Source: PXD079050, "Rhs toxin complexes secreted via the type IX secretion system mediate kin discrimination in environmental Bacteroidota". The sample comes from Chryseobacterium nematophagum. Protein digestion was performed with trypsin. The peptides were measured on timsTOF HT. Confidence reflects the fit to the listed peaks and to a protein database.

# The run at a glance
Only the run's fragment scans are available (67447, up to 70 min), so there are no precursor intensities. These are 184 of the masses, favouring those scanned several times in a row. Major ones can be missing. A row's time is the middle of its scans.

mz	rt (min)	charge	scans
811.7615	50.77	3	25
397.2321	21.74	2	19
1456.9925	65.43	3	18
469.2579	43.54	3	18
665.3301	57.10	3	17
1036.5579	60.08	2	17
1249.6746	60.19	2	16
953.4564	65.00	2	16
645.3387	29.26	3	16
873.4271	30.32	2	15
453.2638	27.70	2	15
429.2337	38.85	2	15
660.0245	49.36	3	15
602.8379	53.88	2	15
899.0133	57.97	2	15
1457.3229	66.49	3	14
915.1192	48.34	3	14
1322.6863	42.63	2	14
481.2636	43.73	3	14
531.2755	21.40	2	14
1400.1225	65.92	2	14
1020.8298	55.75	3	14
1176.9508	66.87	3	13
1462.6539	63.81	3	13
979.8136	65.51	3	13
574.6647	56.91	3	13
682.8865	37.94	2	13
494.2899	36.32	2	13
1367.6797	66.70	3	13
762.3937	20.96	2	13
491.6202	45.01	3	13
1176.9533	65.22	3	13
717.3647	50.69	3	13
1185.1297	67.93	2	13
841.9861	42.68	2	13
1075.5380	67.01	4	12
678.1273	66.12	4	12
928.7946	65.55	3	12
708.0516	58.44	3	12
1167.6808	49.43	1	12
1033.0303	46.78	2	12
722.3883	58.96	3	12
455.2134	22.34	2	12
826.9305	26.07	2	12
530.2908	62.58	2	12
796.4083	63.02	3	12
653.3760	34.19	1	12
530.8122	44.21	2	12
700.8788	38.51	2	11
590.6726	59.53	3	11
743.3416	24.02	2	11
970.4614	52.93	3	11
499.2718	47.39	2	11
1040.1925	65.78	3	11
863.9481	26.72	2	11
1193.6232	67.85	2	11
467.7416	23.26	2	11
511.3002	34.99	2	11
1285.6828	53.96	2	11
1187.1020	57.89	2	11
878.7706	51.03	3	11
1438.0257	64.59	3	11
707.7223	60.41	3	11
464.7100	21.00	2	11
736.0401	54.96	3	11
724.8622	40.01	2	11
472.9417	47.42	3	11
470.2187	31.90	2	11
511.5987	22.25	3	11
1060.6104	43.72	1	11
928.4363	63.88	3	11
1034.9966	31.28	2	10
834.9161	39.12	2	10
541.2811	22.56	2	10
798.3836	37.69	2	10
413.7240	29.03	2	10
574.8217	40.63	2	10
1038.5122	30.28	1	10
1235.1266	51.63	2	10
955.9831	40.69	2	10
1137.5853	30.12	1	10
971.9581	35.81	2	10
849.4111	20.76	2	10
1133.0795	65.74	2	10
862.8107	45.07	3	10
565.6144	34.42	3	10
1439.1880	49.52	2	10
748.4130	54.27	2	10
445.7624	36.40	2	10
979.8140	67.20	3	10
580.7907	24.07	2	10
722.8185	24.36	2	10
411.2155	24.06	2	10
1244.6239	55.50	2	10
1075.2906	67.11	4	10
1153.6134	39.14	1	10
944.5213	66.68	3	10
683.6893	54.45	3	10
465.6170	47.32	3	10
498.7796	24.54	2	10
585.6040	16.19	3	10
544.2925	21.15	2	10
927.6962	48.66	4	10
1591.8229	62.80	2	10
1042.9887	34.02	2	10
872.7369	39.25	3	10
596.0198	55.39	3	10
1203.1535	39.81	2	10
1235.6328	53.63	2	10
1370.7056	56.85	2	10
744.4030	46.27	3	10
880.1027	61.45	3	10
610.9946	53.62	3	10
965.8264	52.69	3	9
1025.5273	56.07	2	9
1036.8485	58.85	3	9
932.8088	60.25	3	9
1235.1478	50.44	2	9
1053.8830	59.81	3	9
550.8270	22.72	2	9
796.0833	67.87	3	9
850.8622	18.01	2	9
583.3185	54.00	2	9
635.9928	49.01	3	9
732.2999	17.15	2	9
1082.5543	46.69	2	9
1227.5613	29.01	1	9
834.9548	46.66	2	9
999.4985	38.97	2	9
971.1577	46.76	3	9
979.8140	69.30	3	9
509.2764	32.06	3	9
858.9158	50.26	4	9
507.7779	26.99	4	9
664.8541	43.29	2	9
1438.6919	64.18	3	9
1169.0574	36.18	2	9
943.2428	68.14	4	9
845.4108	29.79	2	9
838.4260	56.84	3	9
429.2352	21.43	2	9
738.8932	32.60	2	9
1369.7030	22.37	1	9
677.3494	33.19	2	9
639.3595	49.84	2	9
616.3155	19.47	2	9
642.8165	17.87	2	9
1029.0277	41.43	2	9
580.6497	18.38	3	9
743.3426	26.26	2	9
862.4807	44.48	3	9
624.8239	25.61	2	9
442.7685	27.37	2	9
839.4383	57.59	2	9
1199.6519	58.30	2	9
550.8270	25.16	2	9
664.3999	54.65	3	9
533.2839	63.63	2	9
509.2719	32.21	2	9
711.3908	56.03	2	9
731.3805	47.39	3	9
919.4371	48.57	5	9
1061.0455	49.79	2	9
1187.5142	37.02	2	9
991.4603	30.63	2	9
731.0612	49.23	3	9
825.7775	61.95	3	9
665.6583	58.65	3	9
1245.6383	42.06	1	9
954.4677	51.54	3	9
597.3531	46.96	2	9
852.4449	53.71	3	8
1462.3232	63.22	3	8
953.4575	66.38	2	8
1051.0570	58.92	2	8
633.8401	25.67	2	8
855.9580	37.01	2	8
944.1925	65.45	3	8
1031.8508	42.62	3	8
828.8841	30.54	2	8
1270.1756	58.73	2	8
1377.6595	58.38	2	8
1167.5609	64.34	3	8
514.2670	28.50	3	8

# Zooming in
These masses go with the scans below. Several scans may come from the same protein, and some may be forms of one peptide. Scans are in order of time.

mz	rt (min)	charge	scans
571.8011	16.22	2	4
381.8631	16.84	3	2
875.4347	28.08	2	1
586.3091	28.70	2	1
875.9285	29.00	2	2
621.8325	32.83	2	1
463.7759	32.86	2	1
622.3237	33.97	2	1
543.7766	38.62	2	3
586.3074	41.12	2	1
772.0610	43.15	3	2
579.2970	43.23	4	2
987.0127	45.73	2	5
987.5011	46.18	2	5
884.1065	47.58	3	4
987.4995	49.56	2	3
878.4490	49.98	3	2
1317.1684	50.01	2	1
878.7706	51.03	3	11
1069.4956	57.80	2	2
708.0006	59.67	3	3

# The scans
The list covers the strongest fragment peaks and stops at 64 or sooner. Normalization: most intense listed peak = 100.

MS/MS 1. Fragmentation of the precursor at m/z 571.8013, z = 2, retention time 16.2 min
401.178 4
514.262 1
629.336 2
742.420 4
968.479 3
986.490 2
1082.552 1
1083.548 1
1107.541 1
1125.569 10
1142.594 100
Call: REDLPKNDR
Probability: 90%
Explained peaks:
| m/z | ion |
|---|---|
| 401.178 | b3 |
| 514.262 | b4 |
| 629.336 | y5 |
| 742.420 | y6 |
| 968.479 | b8 |
| 986.490 | y8 |
| 1142.594 | parent |

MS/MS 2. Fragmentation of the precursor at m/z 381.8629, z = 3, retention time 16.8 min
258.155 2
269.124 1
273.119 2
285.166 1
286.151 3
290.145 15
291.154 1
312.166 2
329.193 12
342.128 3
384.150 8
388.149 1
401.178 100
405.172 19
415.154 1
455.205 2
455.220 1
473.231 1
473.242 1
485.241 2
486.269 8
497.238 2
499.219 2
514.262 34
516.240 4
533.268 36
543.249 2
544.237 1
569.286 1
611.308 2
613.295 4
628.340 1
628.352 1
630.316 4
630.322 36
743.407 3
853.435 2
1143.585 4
Against scan 1, this peptide measures about 0.98 Da heavier. Shared peaks include scan 1's b3 and b4. Moved by the same mass: that scan's y5 to 630.322, y6 to 743.407.
Call: REDLPKN[Deamidated]DR
Probability: 99%
Explained peaks:
| m/z | ion |
|---|---|
| 258.155 | a2 |
| 269.124 | b2-NH3 |
| 273.119 | y2-NH3 |
| 286.151 | b2 |
| 290.145 | y2 |
| 384.150 | b3-NH3 |
| 388.149 | y3-NH3 |
| 401.178 | b3 |
| 405.172 | y3 |
| 485.241 | b8^2 |
| 486.269 | a4 |
| 497.238 | b4-NH3 |
| 514.262 | b4 |
| 516.240 | y4-NH3 |
| 533.268 | y4 |
| 611.308 | b5 |
| 613.295 | y5-NH3 |
| 630.322 | y5 |
| 743.407 | y6 |

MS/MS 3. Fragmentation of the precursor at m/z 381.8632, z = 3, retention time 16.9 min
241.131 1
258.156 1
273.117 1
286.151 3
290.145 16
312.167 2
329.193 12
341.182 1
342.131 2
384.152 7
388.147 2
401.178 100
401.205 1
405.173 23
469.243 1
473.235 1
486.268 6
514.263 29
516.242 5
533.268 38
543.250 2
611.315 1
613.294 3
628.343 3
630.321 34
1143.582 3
The same precursor as scan 2 and at about the same time. The peaks in common include that scan's b2, b3, b4, b5, y2, y3, y4 and y5.
Call: REDLPKN[Deamidated]DR
Probability: 99%
Explained peaks:
| m/z | ion |
|---|---|
| 258.156 | a2 |
| 273.117 | y2-NH3 |
| 286.151 | b2 |
| 290.145 | y2 |
| 341.182 | int(PKN[Deamidated]) |
| 384.152 | b3-NH3 |
| 388.147 | y3-NH3 |
| 401.178 | b3 |
| 405.173 | y3 |
| 486.268 | a4 |
| 514.263 | b4 |
| 516.242 | y4-NH3 |
| 533.268 | y4 |
| 611.315 | b5 |
| 613.294 | y5-NH3 |
| 630.321 | y5 |
| 1143.582 | parent |

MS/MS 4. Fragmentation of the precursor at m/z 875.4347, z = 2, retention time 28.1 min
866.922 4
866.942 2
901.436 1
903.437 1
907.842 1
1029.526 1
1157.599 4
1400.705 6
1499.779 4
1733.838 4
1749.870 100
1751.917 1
Call: SYVGWQKNNPSNSIR
Probability: 90%
Explained peaks:
| m/z | ion |
|---|---|
| 866.922 | parent-NH3^2 |
| 901.436 | y8 |
| 1029.526 | y9 |
| 1157.599 | y10 |
| 1400.705 | y12 |
| 1499.779 | y13 |
| 1749.870 | parent |

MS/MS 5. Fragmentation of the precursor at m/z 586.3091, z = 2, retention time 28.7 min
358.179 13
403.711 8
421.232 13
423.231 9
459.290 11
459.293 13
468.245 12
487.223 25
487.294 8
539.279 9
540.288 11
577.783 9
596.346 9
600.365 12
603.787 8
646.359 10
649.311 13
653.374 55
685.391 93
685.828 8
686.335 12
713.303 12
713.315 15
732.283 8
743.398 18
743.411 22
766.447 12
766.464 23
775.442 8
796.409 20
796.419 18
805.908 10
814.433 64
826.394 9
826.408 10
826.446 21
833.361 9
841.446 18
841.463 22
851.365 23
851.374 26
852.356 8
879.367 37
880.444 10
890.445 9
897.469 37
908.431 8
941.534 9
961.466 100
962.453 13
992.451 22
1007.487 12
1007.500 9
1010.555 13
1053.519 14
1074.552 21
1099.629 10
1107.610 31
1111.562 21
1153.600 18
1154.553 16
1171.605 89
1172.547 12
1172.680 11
Call: PIM[Oxidation]EPELQAK
Probability: 99%
Explained peaks:
| m/z | ion |
|---|---|
| 358.179 | b3 |
| 459.293 | y4 |
| 468.245 | int(PELQ) |
| 487.223 | b4 |
| 539.279 | int(PELQA) |
| 685.391 | y6 |
| 713.315 | b6 |
| 796.419 | y7-H2O |
| 814.433 | y7 |
| 826.408 | b7 |
| 897.469 | y8-CH4SO |
| 961.466 | y8 |
| 1007.487 | b9-H2O |
| 1010.555 | y9-CH4SO |
| 1074.552 | y9 |
| 1171.605 | parent |

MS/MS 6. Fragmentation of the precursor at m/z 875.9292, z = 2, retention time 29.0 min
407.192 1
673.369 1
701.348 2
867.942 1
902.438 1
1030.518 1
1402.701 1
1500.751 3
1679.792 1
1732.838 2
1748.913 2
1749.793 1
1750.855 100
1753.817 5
Against scan 4, the neutral mass is about 0.99 Da heavier. Moved by the same mass: scan 4's y8 to 902.438, y9 to 1030.518, y13 to 1500.751.
Call: SYVGWQKN[Deamidated]NPSNSIR
Probability: 70%
Not ruled out: SYVGWQKNN[Deamidated]PSNSIR (15%); SYVGWQKNNPSN[Deamidated]SIR (5%)
The fragments leave the site open.
Explained peaks, taking the likeliest candidate:
| m/z | ion |
|---|---|
| 407.192 | b4 |
| 673.369 | y6 |
| 701.348 | y12^2 |
| 902.438 | y8 |
| 1030.518 | y9 |
| 1500.751 | y13 |
| 1750.855 | parent |

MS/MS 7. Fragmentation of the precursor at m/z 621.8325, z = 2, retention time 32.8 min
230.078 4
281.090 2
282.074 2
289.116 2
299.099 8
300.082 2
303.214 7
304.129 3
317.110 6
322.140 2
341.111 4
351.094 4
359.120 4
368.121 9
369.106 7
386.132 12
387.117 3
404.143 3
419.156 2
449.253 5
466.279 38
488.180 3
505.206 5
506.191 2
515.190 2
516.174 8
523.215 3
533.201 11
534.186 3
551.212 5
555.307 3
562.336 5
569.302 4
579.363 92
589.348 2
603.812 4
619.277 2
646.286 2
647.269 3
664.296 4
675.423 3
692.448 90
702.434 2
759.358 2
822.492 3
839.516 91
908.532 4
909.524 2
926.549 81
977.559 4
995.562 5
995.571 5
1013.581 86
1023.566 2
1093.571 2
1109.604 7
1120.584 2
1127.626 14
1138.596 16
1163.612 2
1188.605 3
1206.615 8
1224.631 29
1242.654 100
Call: DNSSFILYKR
Probability: 99%
Explained peaks:
| m/z | ion |
|---|---|
| 230.078 | b2 |
| 289.116 | a3 |
| 299.099 | b3-H2O |
| 300.082 | b3-NH3 |
| 303.214 | y2 |
| 304.129 | int(SSF-H2O) |
| 317.110 | b3 |
| 322.140 | int(SSF) |
| 386.132 | b4-H2O |
| 387.117 | b4-NH3 |
| 404.143 | b4 |
| 449.253 | y3-NH3 |
| 466.279 | y3 |
| 523.215 | a5 |
| 533.201 | b5-H2O |
| 534.186 | b5-NH3 |
| 551.212 | b5 |
| 555.307 | y9-H2O^2 |
| 562.336 | y4-NH3 |
| 579.363 | y4 |
| 646.286 | b6-H2O |
| 647.269 | b6-NH3 |
| 664.296 | b6 |
| 675.423 | y5-NH3 |
| 692.448 | y5 |
| 822.492 | y6-NH3 |
| 839.516 | y6 |
| 908.532 | y7-H2O |
| 909.524 | y7-NH3 |
| 926.549 | y7 |
| 995.571 | y8-H2O |
| 1013.581 | y8 |
| 1109.604 | y9-H2O |
| 1127.626 | y9 |
| 1242.654 | parent |

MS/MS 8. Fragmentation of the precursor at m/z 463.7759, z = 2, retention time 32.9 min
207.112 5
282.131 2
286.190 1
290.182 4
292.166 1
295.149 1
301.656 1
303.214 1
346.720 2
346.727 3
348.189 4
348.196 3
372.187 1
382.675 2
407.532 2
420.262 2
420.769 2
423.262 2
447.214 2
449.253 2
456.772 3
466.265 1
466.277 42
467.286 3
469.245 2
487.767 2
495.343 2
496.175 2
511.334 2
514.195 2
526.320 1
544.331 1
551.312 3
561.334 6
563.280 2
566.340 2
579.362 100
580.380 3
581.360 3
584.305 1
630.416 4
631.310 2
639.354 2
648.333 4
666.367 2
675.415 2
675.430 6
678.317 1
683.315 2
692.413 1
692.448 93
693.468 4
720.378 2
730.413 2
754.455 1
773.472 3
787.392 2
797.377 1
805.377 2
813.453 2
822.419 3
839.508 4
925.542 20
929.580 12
Compared with scan 7, the neutral mass is about 316.11 Da lighter. Shared peaks include scan 7's y2, y3, y4, y5 and y6. Moved by the same mass: that scan's b6 to 348.189 (b3 here).
Call: SFILYKR
Probability: 98%
Explained peaks:
| m/z | ion |
|---|---|
| 207.112 | a2 |
| 286.190 | y2-NH3 |
| 290.182 | y4^2 |
| 292.166 | int(YK) |
| 303.214 | y2 |
| 346.727 | y5^2 |
| 348.189 | b3 |
| 420.262 | y6^2 |
| 449.253 | y3-NH3 |
| 466.277 | y3 |
| 579.362 | y4 |
| 675.415 | y5-NH3 |
| 692.448 | y5 |
| 839.508 | y6 |

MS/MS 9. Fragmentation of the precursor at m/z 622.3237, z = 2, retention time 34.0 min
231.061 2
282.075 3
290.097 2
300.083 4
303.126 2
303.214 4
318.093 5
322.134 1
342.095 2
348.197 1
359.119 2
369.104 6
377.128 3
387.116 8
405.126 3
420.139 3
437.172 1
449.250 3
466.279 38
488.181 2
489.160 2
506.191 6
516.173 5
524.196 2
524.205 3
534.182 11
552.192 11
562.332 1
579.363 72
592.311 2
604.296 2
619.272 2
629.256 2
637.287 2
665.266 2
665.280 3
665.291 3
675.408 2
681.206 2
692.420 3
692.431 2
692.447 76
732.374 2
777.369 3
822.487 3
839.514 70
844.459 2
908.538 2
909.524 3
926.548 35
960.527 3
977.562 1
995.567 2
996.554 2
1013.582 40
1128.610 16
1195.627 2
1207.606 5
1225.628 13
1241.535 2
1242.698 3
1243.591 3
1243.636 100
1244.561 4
Against scan 7, the neutral mass is about 0.98 Da heavier. The peaks in common include that scan's y2, y3, y4, y5, y6, y7 and y8. Moved by the same mass: scan 7's b2 to 231.061, b3 to 318.093, b4 to 405.126, b5 to 552.192, b6 to 665.280.
Call: DN[Deamidated]SSFILYKR
Probability: 99%
Explained peaks:
| m/z | ion |
|---|---|
| 231.061 | b2 |
| 290.097 | a3 |
| 300.083 | b3-H2O |
| 303.214 | y2 |
| 318.093 | b3 |
| 387.116 | b4-H2O |
| 405.126 | b4 |
| 449.250 | y3-NH3 |
| 466.279 | y3 |
| 524.196 | a5 |
| 534.182 | b5-H2O |
| 552.192 | b5 |
| 562.332 | y4-NH3 |
| 579.363 | y4 |
| 637.287 | a6 |
| 665.280 | b6 |
| 692.447 | y5 |
| 822.487 | y6-NH3 |
| 839.514 | y6 |
| 908.538 | y7-H2O |
| 909.524 | y7-NH3 |
| 926.548 | y7 |
| 995.567 | y8-H2O |
| 996.554 | y8-NH3 |
| 1013.582 | y8 |
| 1128.610 | y9 |
| 1243.636 | parent |

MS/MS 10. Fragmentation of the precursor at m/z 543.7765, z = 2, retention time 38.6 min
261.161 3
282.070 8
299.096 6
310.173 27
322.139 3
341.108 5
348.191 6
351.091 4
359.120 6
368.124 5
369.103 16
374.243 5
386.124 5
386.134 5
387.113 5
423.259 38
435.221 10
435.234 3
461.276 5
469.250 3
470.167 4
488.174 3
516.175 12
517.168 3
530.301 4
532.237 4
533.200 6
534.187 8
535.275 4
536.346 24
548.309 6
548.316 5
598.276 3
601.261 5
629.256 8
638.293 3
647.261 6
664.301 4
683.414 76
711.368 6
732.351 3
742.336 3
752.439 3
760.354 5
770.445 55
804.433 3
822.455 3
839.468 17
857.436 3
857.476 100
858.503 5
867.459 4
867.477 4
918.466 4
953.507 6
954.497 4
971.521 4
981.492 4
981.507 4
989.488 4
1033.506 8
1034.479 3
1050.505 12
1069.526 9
Against scan 7, this peptide measures about 156.11 Da lighter. The peaks in common include that scan's b6. Moved by the same mass: that scan's y3 to 310.173 (y2 here), y4 to 423.259 (y3 here), y5 to 536.346 (y4 here), y6 to 683.414 (y5 here), y7 to 770.445 (y6 here).
Call: DNSSFILYK
Probability: 99%
Explained peaks:
| m/z | ion |
|---|---|
| 261.161 | int(FI) |
| 299.096 | b3-H2O |
| 310.173 | y2 |
| 322.139 | int(SSF) |
| 348.191 | int(SFI) |
| 374.243 | int(FIL) |
| 386.134 | b4-H2O |
| 387.113 | b4-NH3 |
| 423.259 | y3 |
| 435.221 | int(SSFI) |
| 461.276 | int(SFIL) |
| 533.200 | b5-H2O |
| 534.187 | b5-NH3 |
| 536.346 | y4 |
| 647.261 | b6-NH3 |
| 664.301 | b6 |
| 683.414 | y5 |
| 752.439 | y6-H2O |
| 760.354 | b7-NH3 |
| 770.445 | y6 |
| 839.468 | y7-H2O |
| 857.476 | y7 |
| 953.507 | y8-H2O |
| 954.497 | y8-NH3 |
| 971.521 | y8 |

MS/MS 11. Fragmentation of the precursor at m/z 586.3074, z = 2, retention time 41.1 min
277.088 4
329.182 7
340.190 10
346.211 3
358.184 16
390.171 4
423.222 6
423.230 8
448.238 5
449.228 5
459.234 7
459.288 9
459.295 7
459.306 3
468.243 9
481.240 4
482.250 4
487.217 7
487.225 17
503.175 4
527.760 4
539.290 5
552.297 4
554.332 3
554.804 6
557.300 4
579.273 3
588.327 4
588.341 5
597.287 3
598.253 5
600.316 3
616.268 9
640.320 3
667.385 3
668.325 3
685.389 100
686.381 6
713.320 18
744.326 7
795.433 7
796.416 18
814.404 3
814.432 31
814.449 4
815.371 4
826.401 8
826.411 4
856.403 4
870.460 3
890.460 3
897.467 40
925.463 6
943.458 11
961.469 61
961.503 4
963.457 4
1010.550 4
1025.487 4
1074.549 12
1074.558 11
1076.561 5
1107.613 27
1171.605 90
Same precursor as scan 5, but 12 min later. The peaks in common include that scan's b4, b6, b7, y4, y6, y7, y8 and y9.
Call: PIM[Oxidation]EPELQAK
Probability: 99%
Explained peaks:
| m/z | ion |
|---|---|
| 277.088 | int(M[Oxidation]E) |
| 329.182 | y3-NH3 |
| 340.190 | int(PEL) |
| 346.211 | y3 |
| 358.184 | b3 |
| 390.171 | int(IM[Oxidation]E) |
| 423.222 | b4-CH4SO |
| 459.295 | y4 |
| 481.240 | y8^2 |
| 487.225 | b4 |
| 588.341 | y5 |
| 667.385 | y6-H2O |
| 685.389 | y6 |
| 713.320 | b6 |
| 796.416 | y7-H2O |
| 814.432 | y7 |
| 826.401 | b7 |
| 890.460 | b8-CH4SO |
| 897.467 | y8-CH4SO |
| 943.458 | y8-H2O |
| 961.469 | y8 |
| 961.503 | b9-CH4SO |
| 1010.550 | y9-CH4SO |
| 1025.487 | b9 |
| 1074.549 | y9 |
| 1171.605 | parent |

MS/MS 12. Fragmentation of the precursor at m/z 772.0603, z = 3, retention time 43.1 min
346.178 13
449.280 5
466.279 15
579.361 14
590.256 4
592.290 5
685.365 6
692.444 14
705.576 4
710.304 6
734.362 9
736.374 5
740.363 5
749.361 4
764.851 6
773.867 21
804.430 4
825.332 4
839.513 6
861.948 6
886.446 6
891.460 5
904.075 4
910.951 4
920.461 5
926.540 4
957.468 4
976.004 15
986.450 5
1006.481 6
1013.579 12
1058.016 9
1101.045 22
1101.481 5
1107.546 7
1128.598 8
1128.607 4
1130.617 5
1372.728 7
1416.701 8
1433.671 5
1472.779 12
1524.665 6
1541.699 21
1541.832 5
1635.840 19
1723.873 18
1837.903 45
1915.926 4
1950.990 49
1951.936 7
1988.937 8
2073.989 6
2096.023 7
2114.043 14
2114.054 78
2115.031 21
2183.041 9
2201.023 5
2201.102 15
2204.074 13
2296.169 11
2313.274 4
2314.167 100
Against scan 9, the neutral mass is about 1070.53 Da heavier. The peaks in common include scan 9's y3, y4, y5, y6, y7, y8 and y9.
Call: ISYLDSYTKDN[Deamidated]SSFILYKR
Probability: 95%
Explained peaks:
| m/z | ion |
|---|---|
| 346.178 | b3-H2O |
| 466.279 | y3 |
| 579.361 | y4 |
| 592.290 | b5 |
| 692.444 | y5 |
| 734.362 | y18^3 |
| 839.513 | y6 |
| 861.948 | y14^2 |
| 910.951 | y15-NH3^2 |
| 926.540 | y7 |
| 976.004 | y16^2 |
| 1006.481 | b17^2 |
| 1013.579 | y8 |
| 1101.045 | y18^2 |
| 1128.607 | y9 |
| 1472.779 | y12 |
| 1635.840 | y13 |
| 1837.903 | y15 |
| 1950.990 | y16 |
| 2096.023 | y17-H2O |
| 2114.043 | y17 |
| 2115.031 | y17+i |
| 2183.041 | y18-H2O |
| 2201.102 | y18 |
| 2314.167 | parent |

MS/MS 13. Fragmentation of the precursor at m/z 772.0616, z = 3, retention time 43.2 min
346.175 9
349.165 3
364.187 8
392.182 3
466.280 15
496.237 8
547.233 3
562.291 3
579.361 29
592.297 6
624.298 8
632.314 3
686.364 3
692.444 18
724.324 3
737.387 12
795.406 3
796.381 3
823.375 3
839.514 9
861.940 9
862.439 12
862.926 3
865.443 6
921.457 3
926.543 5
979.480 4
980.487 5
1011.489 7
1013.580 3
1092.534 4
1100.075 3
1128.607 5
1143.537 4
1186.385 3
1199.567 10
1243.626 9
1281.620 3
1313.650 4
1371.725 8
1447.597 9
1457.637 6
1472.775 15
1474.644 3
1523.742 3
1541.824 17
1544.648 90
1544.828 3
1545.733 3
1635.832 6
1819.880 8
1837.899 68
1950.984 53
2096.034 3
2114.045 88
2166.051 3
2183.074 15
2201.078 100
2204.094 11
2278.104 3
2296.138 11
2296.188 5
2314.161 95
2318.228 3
The same precursor as scan 12 and at about the same time. Shared peaks include that scan's y9, y12, y13, y14^2, y15, y16, y17 and y18.
Call: ISYLDSYTKDN[Deamidated]SSFILYKR
Probability: 99%
Explained peaks:
| m/z | ion |
|---|---|
| 346.175 | b3-H2O |
| 364.187 | b3 |
| 392.182 | int(YLD) |
| 466.280 | y3 |
| 579.361 | y4 |
| 592.297 | b5 |
| 686.364 | y11^2 |
| 692.444 | y5 |
| 839.514 | y6 |
| 861.940 | y14^2 |
| 862.439 | y14^2+i |
| 926.543 | y7 |
| 1013.580 | y8 |
| 1092.534 | y18-NH3^2 |
| 1128.607 | y9 |
| 1243.626 | y10 |
| 1371.725 | y11 |
| 1457.637 | b13-H2O |
| 1472.775 | y12 |
| 1635.832 | y13 |
| 1819.880 | y15-H2O |
| 1837.899 | y15 |
| 1950.984 | y16 |
| 2096.034 | y17-H2O |
| 2114.045 | y17 |
| 2183.074 | y18-H2O |
| 2201.078 | y18 |
| 2314.161 | parent |

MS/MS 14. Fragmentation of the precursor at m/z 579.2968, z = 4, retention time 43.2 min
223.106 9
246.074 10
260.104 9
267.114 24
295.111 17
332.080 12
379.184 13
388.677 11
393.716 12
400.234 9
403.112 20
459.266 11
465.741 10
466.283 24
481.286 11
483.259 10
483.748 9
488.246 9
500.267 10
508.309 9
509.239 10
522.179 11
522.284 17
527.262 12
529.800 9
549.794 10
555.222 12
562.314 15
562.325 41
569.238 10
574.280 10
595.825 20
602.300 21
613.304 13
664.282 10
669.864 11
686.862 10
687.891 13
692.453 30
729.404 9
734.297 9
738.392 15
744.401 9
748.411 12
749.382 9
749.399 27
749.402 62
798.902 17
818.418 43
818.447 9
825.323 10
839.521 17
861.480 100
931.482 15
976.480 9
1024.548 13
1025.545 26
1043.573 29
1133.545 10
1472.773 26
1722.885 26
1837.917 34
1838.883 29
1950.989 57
The same neutral mass as scan 12, in a different charge state and at about the same time. Shared peaks include that scan's y3, y5, y6, y12, y15 and y16.
Call: ISYLDSYTKDN[Deamidated]SSFILYKR
Probability: 75%
Not ruled out: something else (25%)
Explained peaks:
| m/z | ion |
|---|---|
| 459.266 | b4-H2O |
| 466.283 | y3 |
| 527.262 | b9-H2O^2 |
| 574.280 | b5-H2O |
| 613.304 | y15^3 |
| 692.453 | y5 |
| 818.418 | y13^2 |
| 839.521 | y6 |
| 1472.773 | y12 |
| 1722.885 | y14 |
| 1837.917 | y15 |
| 1950.989 | y16 |

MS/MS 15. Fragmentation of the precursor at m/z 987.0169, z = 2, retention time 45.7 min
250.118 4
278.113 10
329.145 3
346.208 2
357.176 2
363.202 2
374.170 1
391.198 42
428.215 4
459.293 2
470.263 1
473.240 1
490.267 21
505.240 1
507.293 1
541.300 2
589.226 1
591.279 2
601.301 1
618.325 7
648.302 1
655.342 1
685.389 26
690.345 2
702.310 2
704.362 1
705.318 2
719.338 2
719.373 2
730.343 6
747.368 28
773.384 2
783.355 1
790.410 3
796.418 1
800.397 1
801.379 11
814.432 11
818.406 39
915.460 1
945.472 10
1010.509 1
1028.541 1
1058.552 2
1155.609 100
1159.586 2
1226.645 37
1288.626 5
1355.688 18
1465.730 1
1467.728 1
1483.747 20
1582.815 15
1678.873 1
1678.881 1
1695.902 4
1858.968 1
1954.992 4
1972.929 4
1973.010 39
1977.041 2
Relative to scan 5, the neutral mass is about 801.42 Da heavier. Shared peaks include that scan's y4, y6 and y7. Shifted by that mass: that scan's b3 to 1159.586 (b10 here), b4 to 1288.626 (b11 here).
Call: NYIVQEAPIMEPELQAK
Probability: 99%
Explained peaks:
| m/z | ion |
|---|---|
| 250.118 | a2 |
| 278.113 | b2 |
| 329.145 | int(QEA) |
| 346.208 | y3 |
| 357.176 | int(VQE) |
| 363.202 | a3 |
| 374.170 | b3-NH3 |
| 391.198 | b3 |
| 428.215 | int(VQEA) |
| 459.293 | y4 |
| 470.263 | int(IVQE) |
| 473.240 | y8^2 |
| 490.267 | b4 |
| 601.301 | b5-NH3 |
| 618.325 | b5 |
| 685.389 | y6 |
| 719.373 | a6 |
| 730.343 | b6-NH3 |
| 747.368 | b6 |
| 790.410 | a7 |
| 796.418 | y7-H2O |
| 800.397 | b7-H2O |
| 801.379 | b7-NH3 |
| 814.432 | y7 |
| 818.406 | b7 |
| 915.460 | b8 |
| 945.472 | y8 |
| 1028.541 | b9 |
| 1058.552 | y9 |
| 1155.609 | y10 |
| 1159.586 | b10 |
| 1226.645 | y11 |
| 1288.626 | b11 |
| 1355.688 | y12 |
| 1465.730 | y13-H2O |
| 1483.747 | y13 |
| 1582.815 | y14 |
| 1678.873 | y15-NH3 |
| 1695.902 | y15 |
| 1858.968 | y16 |
| 1973.010 | parent |

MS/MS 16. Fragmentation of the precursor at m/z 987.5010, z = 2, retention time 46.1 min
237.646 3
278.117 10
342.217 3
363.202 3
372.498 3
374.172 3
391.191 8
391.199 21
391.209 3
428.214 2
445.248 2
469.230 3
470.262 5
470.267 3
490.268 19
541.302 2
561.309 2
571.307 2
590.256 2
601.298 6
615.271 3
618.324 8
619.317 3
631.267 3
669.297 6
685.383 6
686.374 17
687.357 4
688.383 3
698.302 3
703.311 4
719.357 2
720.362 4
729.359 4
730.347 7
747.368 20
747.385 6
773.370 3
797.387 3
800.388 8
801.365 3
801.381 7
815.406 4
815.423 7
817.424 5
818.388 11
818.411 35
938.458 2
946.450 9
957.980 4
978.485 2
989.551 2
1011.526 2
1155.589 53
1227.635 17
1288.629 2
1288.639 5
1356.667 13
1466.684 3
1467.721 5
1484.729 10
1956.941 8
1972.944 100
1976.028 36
Against scan 15, the neutral mass is about 0.97 Da heavier. Shared peaks include that scan's b2, b3, b4, b5, b6, b7 and b11. Moved by the same mass: that scan's y7 to 815.406, y8 to 946.450, y11 to 1227.635, y12 to 1356.667, y13 to 1484.729.
Call: NYIVQEAPIMEPELQ[Deamidated]AK
Probability: 90%
Explained peaks:
| m/z | ion |
|---|---|
| 278.117 | b2 |
| 363.202 | a3 |
| 374.172 | b3-NH3 |
| 391.199 | b3 |
| 428.214 | int(VQEA) |
| 469.230 | int(EPEL) |
| 470.262 | int(IVQE) |
| 490.268 | b4 |
| 571.307 | y5-H2O |
| 601.298 | b5-NH3 |
| 618.324 | b5 |
| 686.374 | y6 |
| 729.359 | b6-H2O |
| 730.347 | b6-NH3 |
| 747.368 | b6 |
| 800.388 | b7-H2O |
| 801.381 | b7-NH3 |
| 815.406 | y7 |
| 818.411 | b7 |
| 946.450 | y8 |
| 978.485 | parent-H2O^2 |
| 1011.526 | b9-NH3 |
| 1227.635 | y11 |
| 1288.629 | b11 |
| 1356.667 | y12 |
| 1467.721 | y13-NH3 |
| 1484.729 | y13 |

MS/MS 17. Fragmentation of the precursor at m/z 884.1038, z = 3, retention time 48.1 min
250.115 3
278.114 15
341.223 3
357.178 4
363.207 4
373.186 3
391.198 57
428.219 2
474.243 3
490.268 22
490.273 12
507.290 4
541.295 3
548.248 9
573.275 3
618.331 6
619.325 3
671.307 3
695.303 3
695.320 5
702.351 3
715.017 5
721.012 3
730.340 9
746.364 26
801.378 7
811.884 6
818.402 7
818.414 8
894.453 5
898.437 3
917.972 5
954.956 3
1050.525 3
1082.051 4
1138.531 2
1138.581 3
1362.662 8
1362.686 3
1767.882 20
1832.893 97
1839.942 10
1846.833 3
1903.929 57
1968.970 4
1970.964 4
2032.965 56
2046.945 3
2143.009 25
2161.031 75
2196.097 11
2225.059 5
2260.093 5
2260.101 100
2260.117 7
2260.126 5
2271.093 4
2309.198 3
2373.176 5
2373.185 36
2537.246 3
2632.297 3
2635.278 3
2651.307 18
Relative to scan 16, the neutral mass is about 676.30 Da heavier. Recurring here: scan 16's b2, b3, b4, b5 and b7. Moved by the same mass: that scan's y6 to 1362.662 (y11 here), y11 to 1903.929 (y16 here), y12 to 2032.965 (y17 here), y13 to 2161.031 (y18 here).
Call: NYIVQEAPIMEPELQ[Deamidated]AKFPEM[Oxidation]R
Probability: 95%
Explained peaks:
| m/z | ion |
|---|---|
| 250.115 | a2 |
| 278.114 | b2 |
| 357.178 | int(VQE) |
| 363.207 | a3 |
| 373.186 | b3-H2O |
| 391.198 | b3 |
| 490.268 | b4 |
| 548.248 | y4 |
| 618.331 | b5 |
| 695.320 | y5 |
| 730.340 | b6-NH3 |
| 746.364 | y12^2 |
| 801.378 | b7-NH3 |
| 811.884 | y13^2 |
| 818.402 | b7 |
| 894.453 | y7 |
| 898.437 | b8-NH3 |
| 1362.662 | y11 |
| 1832.893 | y15 |
| 1839.942 | y16-CH4SO |
| 1903.929 | y16 |
| 1968.970 | y17-CH4SO |
| 2032.965 | y17 |
| 2143.009 | y18-H2O |
| 2161.031 | y18 |
| 2196.097 | y19-CH4SO |
| 2260.101 | y19 |
| 2309.198 | y20-CH4SO |
| 2373.185 | y20 |

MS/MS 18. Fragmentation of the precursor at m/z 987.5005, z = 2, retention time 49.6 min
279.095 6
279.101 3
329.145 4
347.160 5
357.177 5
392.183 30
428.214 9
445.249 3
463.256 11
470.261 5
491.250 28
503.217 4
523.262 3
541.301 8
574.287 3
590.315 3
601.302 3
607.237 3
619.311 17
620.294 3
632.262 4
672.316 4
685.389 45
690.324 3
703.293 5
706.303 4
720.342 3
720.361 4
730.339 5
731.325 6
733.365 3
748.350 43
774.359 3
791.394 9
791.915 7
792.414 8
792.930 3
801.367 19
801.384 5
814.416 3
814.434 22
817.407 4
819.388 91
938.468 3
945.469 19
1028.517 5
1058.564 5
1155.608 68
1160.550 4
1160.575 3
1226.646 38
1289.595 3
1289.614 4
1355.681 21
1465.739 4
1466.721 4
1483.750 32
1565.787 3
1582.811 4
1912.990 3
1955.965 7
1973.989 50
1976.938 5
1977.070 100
Relative to scan 15, this peptide measures about 0.97 Da heavier. Recurring here: scan 15's y7, y8, y9, y10, y11, y12, y13 and y14. Shifted by that mass: scan 15's b6 to 748.350, b7 to 819.388, b10 to 1160.575, b11 to 1289.614.
Call: N[Deamidated]YIVQEAPIMEPELQAK
Probability: 98%
Explained peaks:
| m/z | ion |
|---|---|
| 279.095 | b2 |
| 329.145 | int(QEA) |
| 357.177 | int(VQE) |
| 392.183 | b3 |
| 428.214 | int(VQEA) |
| 463.256 | a4 |
| 470.261 | int(IVQE) |
| 491.250 | b4 |
| 601.302 | b5-H2O |
| 619.311 | b5 |
| 685.389 | y6 |
| 720.361 | a6 |
| 730.339 | b6-H2O |
| 731.325 | b6-NH3 |
| 733.365 | y13-H2O^2 |
| 748.350 | b6 |
| 791.394 | a7 |
| 791.915 | y14^2 |
| 792.414 | y14^2+i |
| 801.384 | b7-H2O |
| 814.434 | y7 |
| 819.388 | b7 |
| 945.469 | y8 |
| 1058.564 | y9 |
| 1155.608 | y10 |
| 1160.575 | b10 |
| 1226.646 | y11 |
| 1289.614 | b11 |
| 1355.681 | y12 |
| 1465.739 | y13-H2O |
| 1466.721 | y13-NH3 |
| 1483.750 | y13 |
| 1565.787 | y14-NH3 |
| 1582.811 | y14 |
| 1973.989 | parent |

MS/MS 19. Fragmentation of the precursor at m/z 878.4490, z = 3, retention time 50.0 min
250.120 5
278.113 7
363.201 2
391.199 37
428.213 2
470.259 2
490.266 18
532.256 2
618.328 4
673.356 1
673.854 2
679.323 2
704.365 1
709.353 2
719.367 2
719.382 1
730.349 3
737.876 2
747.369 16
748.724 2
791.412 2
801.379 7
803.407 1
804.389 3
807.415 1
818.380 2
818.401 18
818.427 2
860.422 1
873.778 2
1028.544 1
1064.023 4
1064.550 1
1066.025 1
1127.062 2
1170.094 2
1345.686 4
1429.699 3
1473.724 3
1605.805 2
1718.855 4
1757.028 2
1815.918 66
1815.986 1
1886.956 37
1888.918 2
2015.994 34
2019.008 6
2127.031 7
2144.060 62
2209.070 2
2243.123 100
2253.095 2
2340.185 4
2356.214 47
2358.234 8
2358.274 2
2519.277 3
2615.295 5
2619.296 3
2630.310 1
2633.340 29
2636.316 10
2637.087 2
Against scan 15, the neutral mass is about 660.31 Da heavier. Shared peaks include that scan's b2, b3, b4, b5, b6, b7 and b9. Shifted by that mass, divided by the ion's charge: scan 15's y6 to 1345.686 (y11 here), y8 to 1605.805 (y13 here), y8^2 to 803.407 (y13^2 here), y9 to 1718.855 (y14 here), y10 to 1815.918 (y15 here).
Call: NYIVQEAPIMEPELQAKFPEMR
Probability: 99%
Explained peaks:
| m/z | ion |
|---|---|
| 250.120 | a2 |
| 278.113 | b2 |
| 363.201 | a3 |
| 391.199 | b3 |
| 428.213 | int(VQEA) |
| 470.259 | int(IVQE) |
| 490.266 | b4 |
| 532.256 | y4 |
| 618.328 | b5 |
| 673.356 | y11^2 |
| 679.323 | y5 |
| 730.349 | b6-NH3 |
| 737.876 | y12^2 |
| 747.369 | b6 |
| 801.379 | b7-NH3 |
| 803.407 | y13^2 |
| 807.415 | y6 |
| 818.401 | b7 |
| 1028.544 | b9 |
| 1064.023 | y18-NH3^2 |
| 1170.094 | y20-NH3^2 |
| 1345.686 | y11 |
| 1605.805 | y13 |
| 1718.855 | y14 |
| 1815.918 | y15 |
| 1886.956 | y16 |
| 2015.994 | y17 |
| 2127.031 | y18-NH3 |
| 2144.060 | y18 |
| 2243.123 | y19 |
| 2356.214 | y20 |
| 2519.277 | y21 |

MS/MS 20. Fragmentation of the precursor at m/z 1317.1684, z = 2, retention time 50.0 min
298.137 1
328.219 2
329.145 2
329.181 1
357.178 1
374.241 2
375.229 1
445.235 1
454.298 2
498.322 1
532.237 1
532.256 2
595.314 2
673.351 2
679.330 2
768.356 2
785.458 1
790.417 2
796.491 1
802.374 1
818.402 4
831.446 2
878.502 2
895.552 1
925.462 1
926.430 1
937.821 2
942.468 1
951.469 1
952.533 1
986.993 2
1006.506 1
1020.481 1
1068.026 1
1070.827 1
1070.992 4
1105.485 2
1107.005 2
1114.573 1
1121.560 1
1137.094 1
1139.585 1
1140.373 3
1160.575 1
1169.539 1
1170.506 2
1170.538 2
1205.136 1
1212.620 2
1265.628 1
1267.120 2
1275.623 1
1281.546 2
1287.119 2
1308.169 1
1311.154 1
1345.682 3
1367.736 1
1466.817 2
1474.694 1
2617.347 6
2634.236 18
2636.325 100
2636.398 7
The same neutral mass as scan 19, at another charge and at about the same time. The peaks in common include that scan's b7, y4, y5, y11 and y11^2.
Call: NYIVQEAPIMEPELQAKFPEMR
Probability: 60%
Not ruled out: something else (40%)
Explained peaks:
| m/z | ion |
|---|---|
| 532.256 | y4 |
| 673.351 | y11^2 |
| 679.330 | y5 |
| 818.402 | b7 |
| 1006.506 | y8 |
| 1308.169 | parent-H2O^2 |
| 1345.682 | y11 |

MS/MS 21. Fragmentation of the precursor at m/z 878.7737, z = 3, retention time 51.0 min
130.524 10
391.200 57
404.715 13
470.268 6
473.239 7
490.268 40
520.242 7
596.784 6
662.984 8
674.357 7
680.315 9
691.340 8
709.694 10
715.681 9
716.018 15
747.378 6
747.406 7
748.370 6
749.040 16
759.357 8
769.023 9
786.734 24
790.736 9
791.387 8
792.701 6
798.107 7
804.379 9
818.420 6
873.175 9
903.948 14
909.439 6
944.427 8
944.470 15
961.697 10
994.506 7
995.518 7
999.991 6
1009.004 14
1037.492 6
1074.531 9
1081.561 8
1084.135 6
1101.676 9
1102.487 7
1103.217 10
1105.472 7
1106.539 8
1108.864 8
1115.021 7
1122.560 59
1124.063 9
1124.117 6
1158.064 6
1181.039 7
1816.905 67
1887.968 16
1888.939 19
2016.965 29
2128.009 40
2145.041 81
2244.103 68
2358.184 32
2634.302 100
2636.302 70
Call: NYIVQEAPIMEPELQ[Deamidated]AKFPEMR
Probability: 40%
Not ruled out: something else (60%)
Explained peaks:
| m/z | ion |
|---|---|
| 391.200 | b3 |
| 473.239 | b4-NH3 |
| 490.268 | b4 |
| 747.378 | b6 |
| 818.420 | b7 |
| 944.470 | y16^2 |
| 999.991 | y17-H2O^2 |
| 1009.004 | y17^2 |
| 1122.560 | y19^2 |
| 1816.905 | y15 |
| 1887.968 | y16 |
| 2016.965 | y17 |
| 2128.009 | y18-NH3 |
| 2145.041 | y18 |
| 2244.103 | y19 |
| 2634.302 | parent |

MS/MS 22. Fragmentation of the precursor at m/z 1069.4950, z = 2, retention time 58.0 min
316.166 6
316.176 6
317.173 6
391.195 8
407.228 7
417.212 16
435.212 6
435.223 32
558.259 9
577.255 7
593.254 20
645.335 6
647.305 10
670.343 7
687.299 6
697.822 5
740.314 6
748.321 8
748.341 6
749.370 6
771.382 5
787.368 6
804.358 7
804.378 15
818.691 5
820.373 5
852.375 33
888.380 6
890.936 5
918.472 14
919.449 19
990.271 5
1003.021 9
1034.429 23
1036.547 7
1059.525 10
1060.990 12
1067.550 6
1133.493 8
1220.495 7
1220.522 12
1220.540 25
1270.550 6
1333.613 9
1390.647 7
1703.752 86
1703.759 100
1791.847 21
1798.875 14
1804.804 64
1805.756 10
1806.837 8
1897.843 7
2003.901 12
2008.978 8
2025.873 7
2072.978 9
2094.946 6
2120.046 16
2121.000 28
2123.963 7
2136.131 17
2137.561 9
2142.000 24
Call: FSVTPDTGISVM[Oxidation]YFDEWK
Probability: 95%
Not ruled out: FSVTPDTGISVMYFDEW[Oxidation]K (5%)
The fragments leave the site open.
Explained peaks, taking the likeliest candidate:
| m/z | ion |
|---|---|
| 316.166 | b3-H2O |
| 407.228 | a4 |
| 417.212 | b4-H2O |
| 435.223 | b4 |
| 577.255 | y4 |
| 647.305 | b6 |
| 687.299 | y11-NH3^2 |
| 748.341 | b7 |
| 787.368 | b8-H2O |
| 852.375 | y14^2 |
| 918.472 | b9 |
| 1034.429 | y7 |
| 1060.990 | parent-NH3^2 |
| 1133.493 | y8 |
| 1220.522 | y9 |
| 1333.613 | y10 |
| 1390.647 | y11 |
| 1703.759 | y14 |
| 1804.804 | y15 |

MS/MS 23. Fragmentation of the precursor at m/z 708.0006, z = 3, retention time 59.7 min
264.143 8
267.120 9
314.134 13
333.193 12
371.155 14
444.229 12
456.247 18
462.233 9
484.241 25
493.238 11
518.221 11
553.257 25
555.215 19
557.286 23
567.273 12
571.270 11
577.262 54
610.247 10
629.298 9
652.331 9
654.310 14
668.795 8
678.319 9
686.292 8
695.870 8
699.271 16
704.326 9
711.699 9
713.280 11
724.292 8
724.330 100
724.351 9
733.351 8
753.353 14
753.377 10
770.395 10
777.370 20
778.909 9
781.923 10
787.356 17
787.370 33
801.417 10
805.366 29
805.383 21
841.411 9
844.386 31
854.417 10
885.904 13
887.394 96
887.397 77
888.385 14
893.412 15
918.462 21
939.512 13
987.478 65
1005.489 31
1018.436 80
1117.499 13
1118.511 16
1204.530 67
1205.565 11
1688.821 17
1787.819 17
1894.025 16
Relative to scan 22, the neutral mass is about 16.00 Da lighter. The peaks in common include scan 22's b9 and y4. Moved by the same mass, divided by the ion's charge: scan 22's y7 to 1018.436, y8 to 1117.499, y9 to 1204.530, y14^2 to 844.386.
Call: FSVTPDTGISVMYFDEWK
Probability: 99%
Explained peaks:
| m/z | ion |
|---|---|
| 314.134 | int(TPD) |
| 333.193 | y2 |
| 371.155 | int(PDTG) |
| 444.229 | y3-H2O |
| 462.233 | y3 |
| 484.241 | int(PDTGI) |
| 571.270 | int(PDTGIS) |
| 577.262 | y4 |
| 629.298 | b6-H2O |
| 724.330 | y5 |
| 787.356 | b8-H2O |
| 805.366 | b8 |
| 844.386 | y14^2 |
| 885.904 | y15-H2O^2 |
| 887.394 | y6 |
| 918.462 | b9 |
| 987.478 | b10-H2O |
| 1005.489 | b10 |
| 1018.436 | y7 |
| 1117.499 | y8 |
| 1118.511 | y8+i |
| 1204.530 | y9 |

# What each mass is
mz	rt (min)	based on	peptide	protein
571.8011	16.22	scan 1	REDLPKNDR	T9SS C-terminal target domain-containing protein (A0A3M7L8S5)
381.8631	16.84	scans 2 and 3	REDLPKN[Deamidated]DR	T9SS C-terminal target domain-containing protein (A0A3M7L8S5)
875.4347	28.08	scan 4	SYVGWQKNNPSNSIR	T9SS C-terminal target domain-containing protein (A0A3M7L8S5)
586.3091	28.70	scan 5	PIM[Oxidation]EPELQAK	T9SS C-terminal target domain-containing protein (A0A3M7L8S5)
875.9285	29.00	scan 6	SYVGWQKN[Deamidated]NPSNSIR (site uncertain)	T9SS C-terminal target domain-containing protein (A0A3M7L8S5)
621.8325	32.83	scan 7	DNSSFILYKR	T9SS C-terminal target domain-containing protein (A0A3M7L8S5)
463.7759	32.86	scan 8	SFILYKR	T9SS C-terminal target domain-containing protein (A0A3M7L8S5)
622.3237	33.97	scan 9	DN[Deamidated]SSFILYKR	T9SS C-terminal target domain-containing protein (A0A3M7L8S5)
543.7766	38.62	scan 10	DNSSFILYK	T9SS C-terminal target domain-containing protein (A0A3M7L8S5)
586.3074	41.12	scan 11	PIM[Oxidation]EPELQAK	T9SS C-terminal target domain-containing protein (A0A3M7L8S5)
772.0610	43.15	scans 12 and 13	ISYLDSYTKDN[Deamidated]SSFILYKR	T9SS C-terminal target domain-containing protein (A0A3M7L8S5)
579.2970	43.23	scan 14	ISYLDSYTKDN[Deamidated]SSFILYKR (uncertain)	T9SS C-terminal target domain-containing protein (A0A3M7L8S5), if the peptide is right
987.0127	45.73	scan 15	NYIVQEAPIMEPELQAK	T9SS C-terminal target domain-containing protein (A0A3M7L8S5)
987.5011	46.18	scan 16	NYIVQEAPIMEPELQ[Deamidated]AK	T9SS C-terminal target domain-containing protein (A0A3M7L8S5)
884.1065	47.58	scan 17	NYIVQEAPIMEPELQ[Deamidated]AKFPEM[Oxidation]R	T9SS C-terminal target domain-containing protein (A0A3M7L8S5)
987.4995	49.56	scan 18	N[Deamidated]YIVQEAPIMEPELQAK	T9SS C-terminal target domain-containing protein (A0A3M7L8S5)
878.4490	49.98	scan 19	NYIVQEAPIMEPELQAKFPEMR	T9SS C-terminal target domain-containing protein (A0A3M7L8S5)
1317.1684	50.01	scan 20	NYIVQEAPIMEPELQAKFPEMR (uncertain)	T9SS C-terminal target domain-containing protein (A0A3M7L8S5), if the peptide is right
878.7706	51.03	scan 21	NYIVQEAPIMEPELQ[Deamidated]AKFPEMR (only a guess)	T9SS C-terminal target domain-containing protein (A0A3M7L8S5), if the peptide is right
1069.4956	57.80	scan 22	FSVTPDTGISVM[Oxidation]YFDEWK (site uncertain)	T9SS C-terminal target domain-containing protein (A0A3M7L8S5)
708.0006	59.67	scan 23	FSVTPDTGISVMYFDEWK	T9SS C-terminal target domain-containing protein (A0A3M7L8S5)

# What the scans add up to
- Scans 1, 2, 3, 4, 5, 6, 7, 8, 9, 10, 11, 12, 13, 15, 16, 17, 18, 19, 22 and 23: 10 peptides of T9SS C-terminal target domain-containing protein (D1632_16740, A0A3M7L8S5). These scans cover residues 87-168 of its 732 residues. Scans 14, 20 and 21 may belong here too.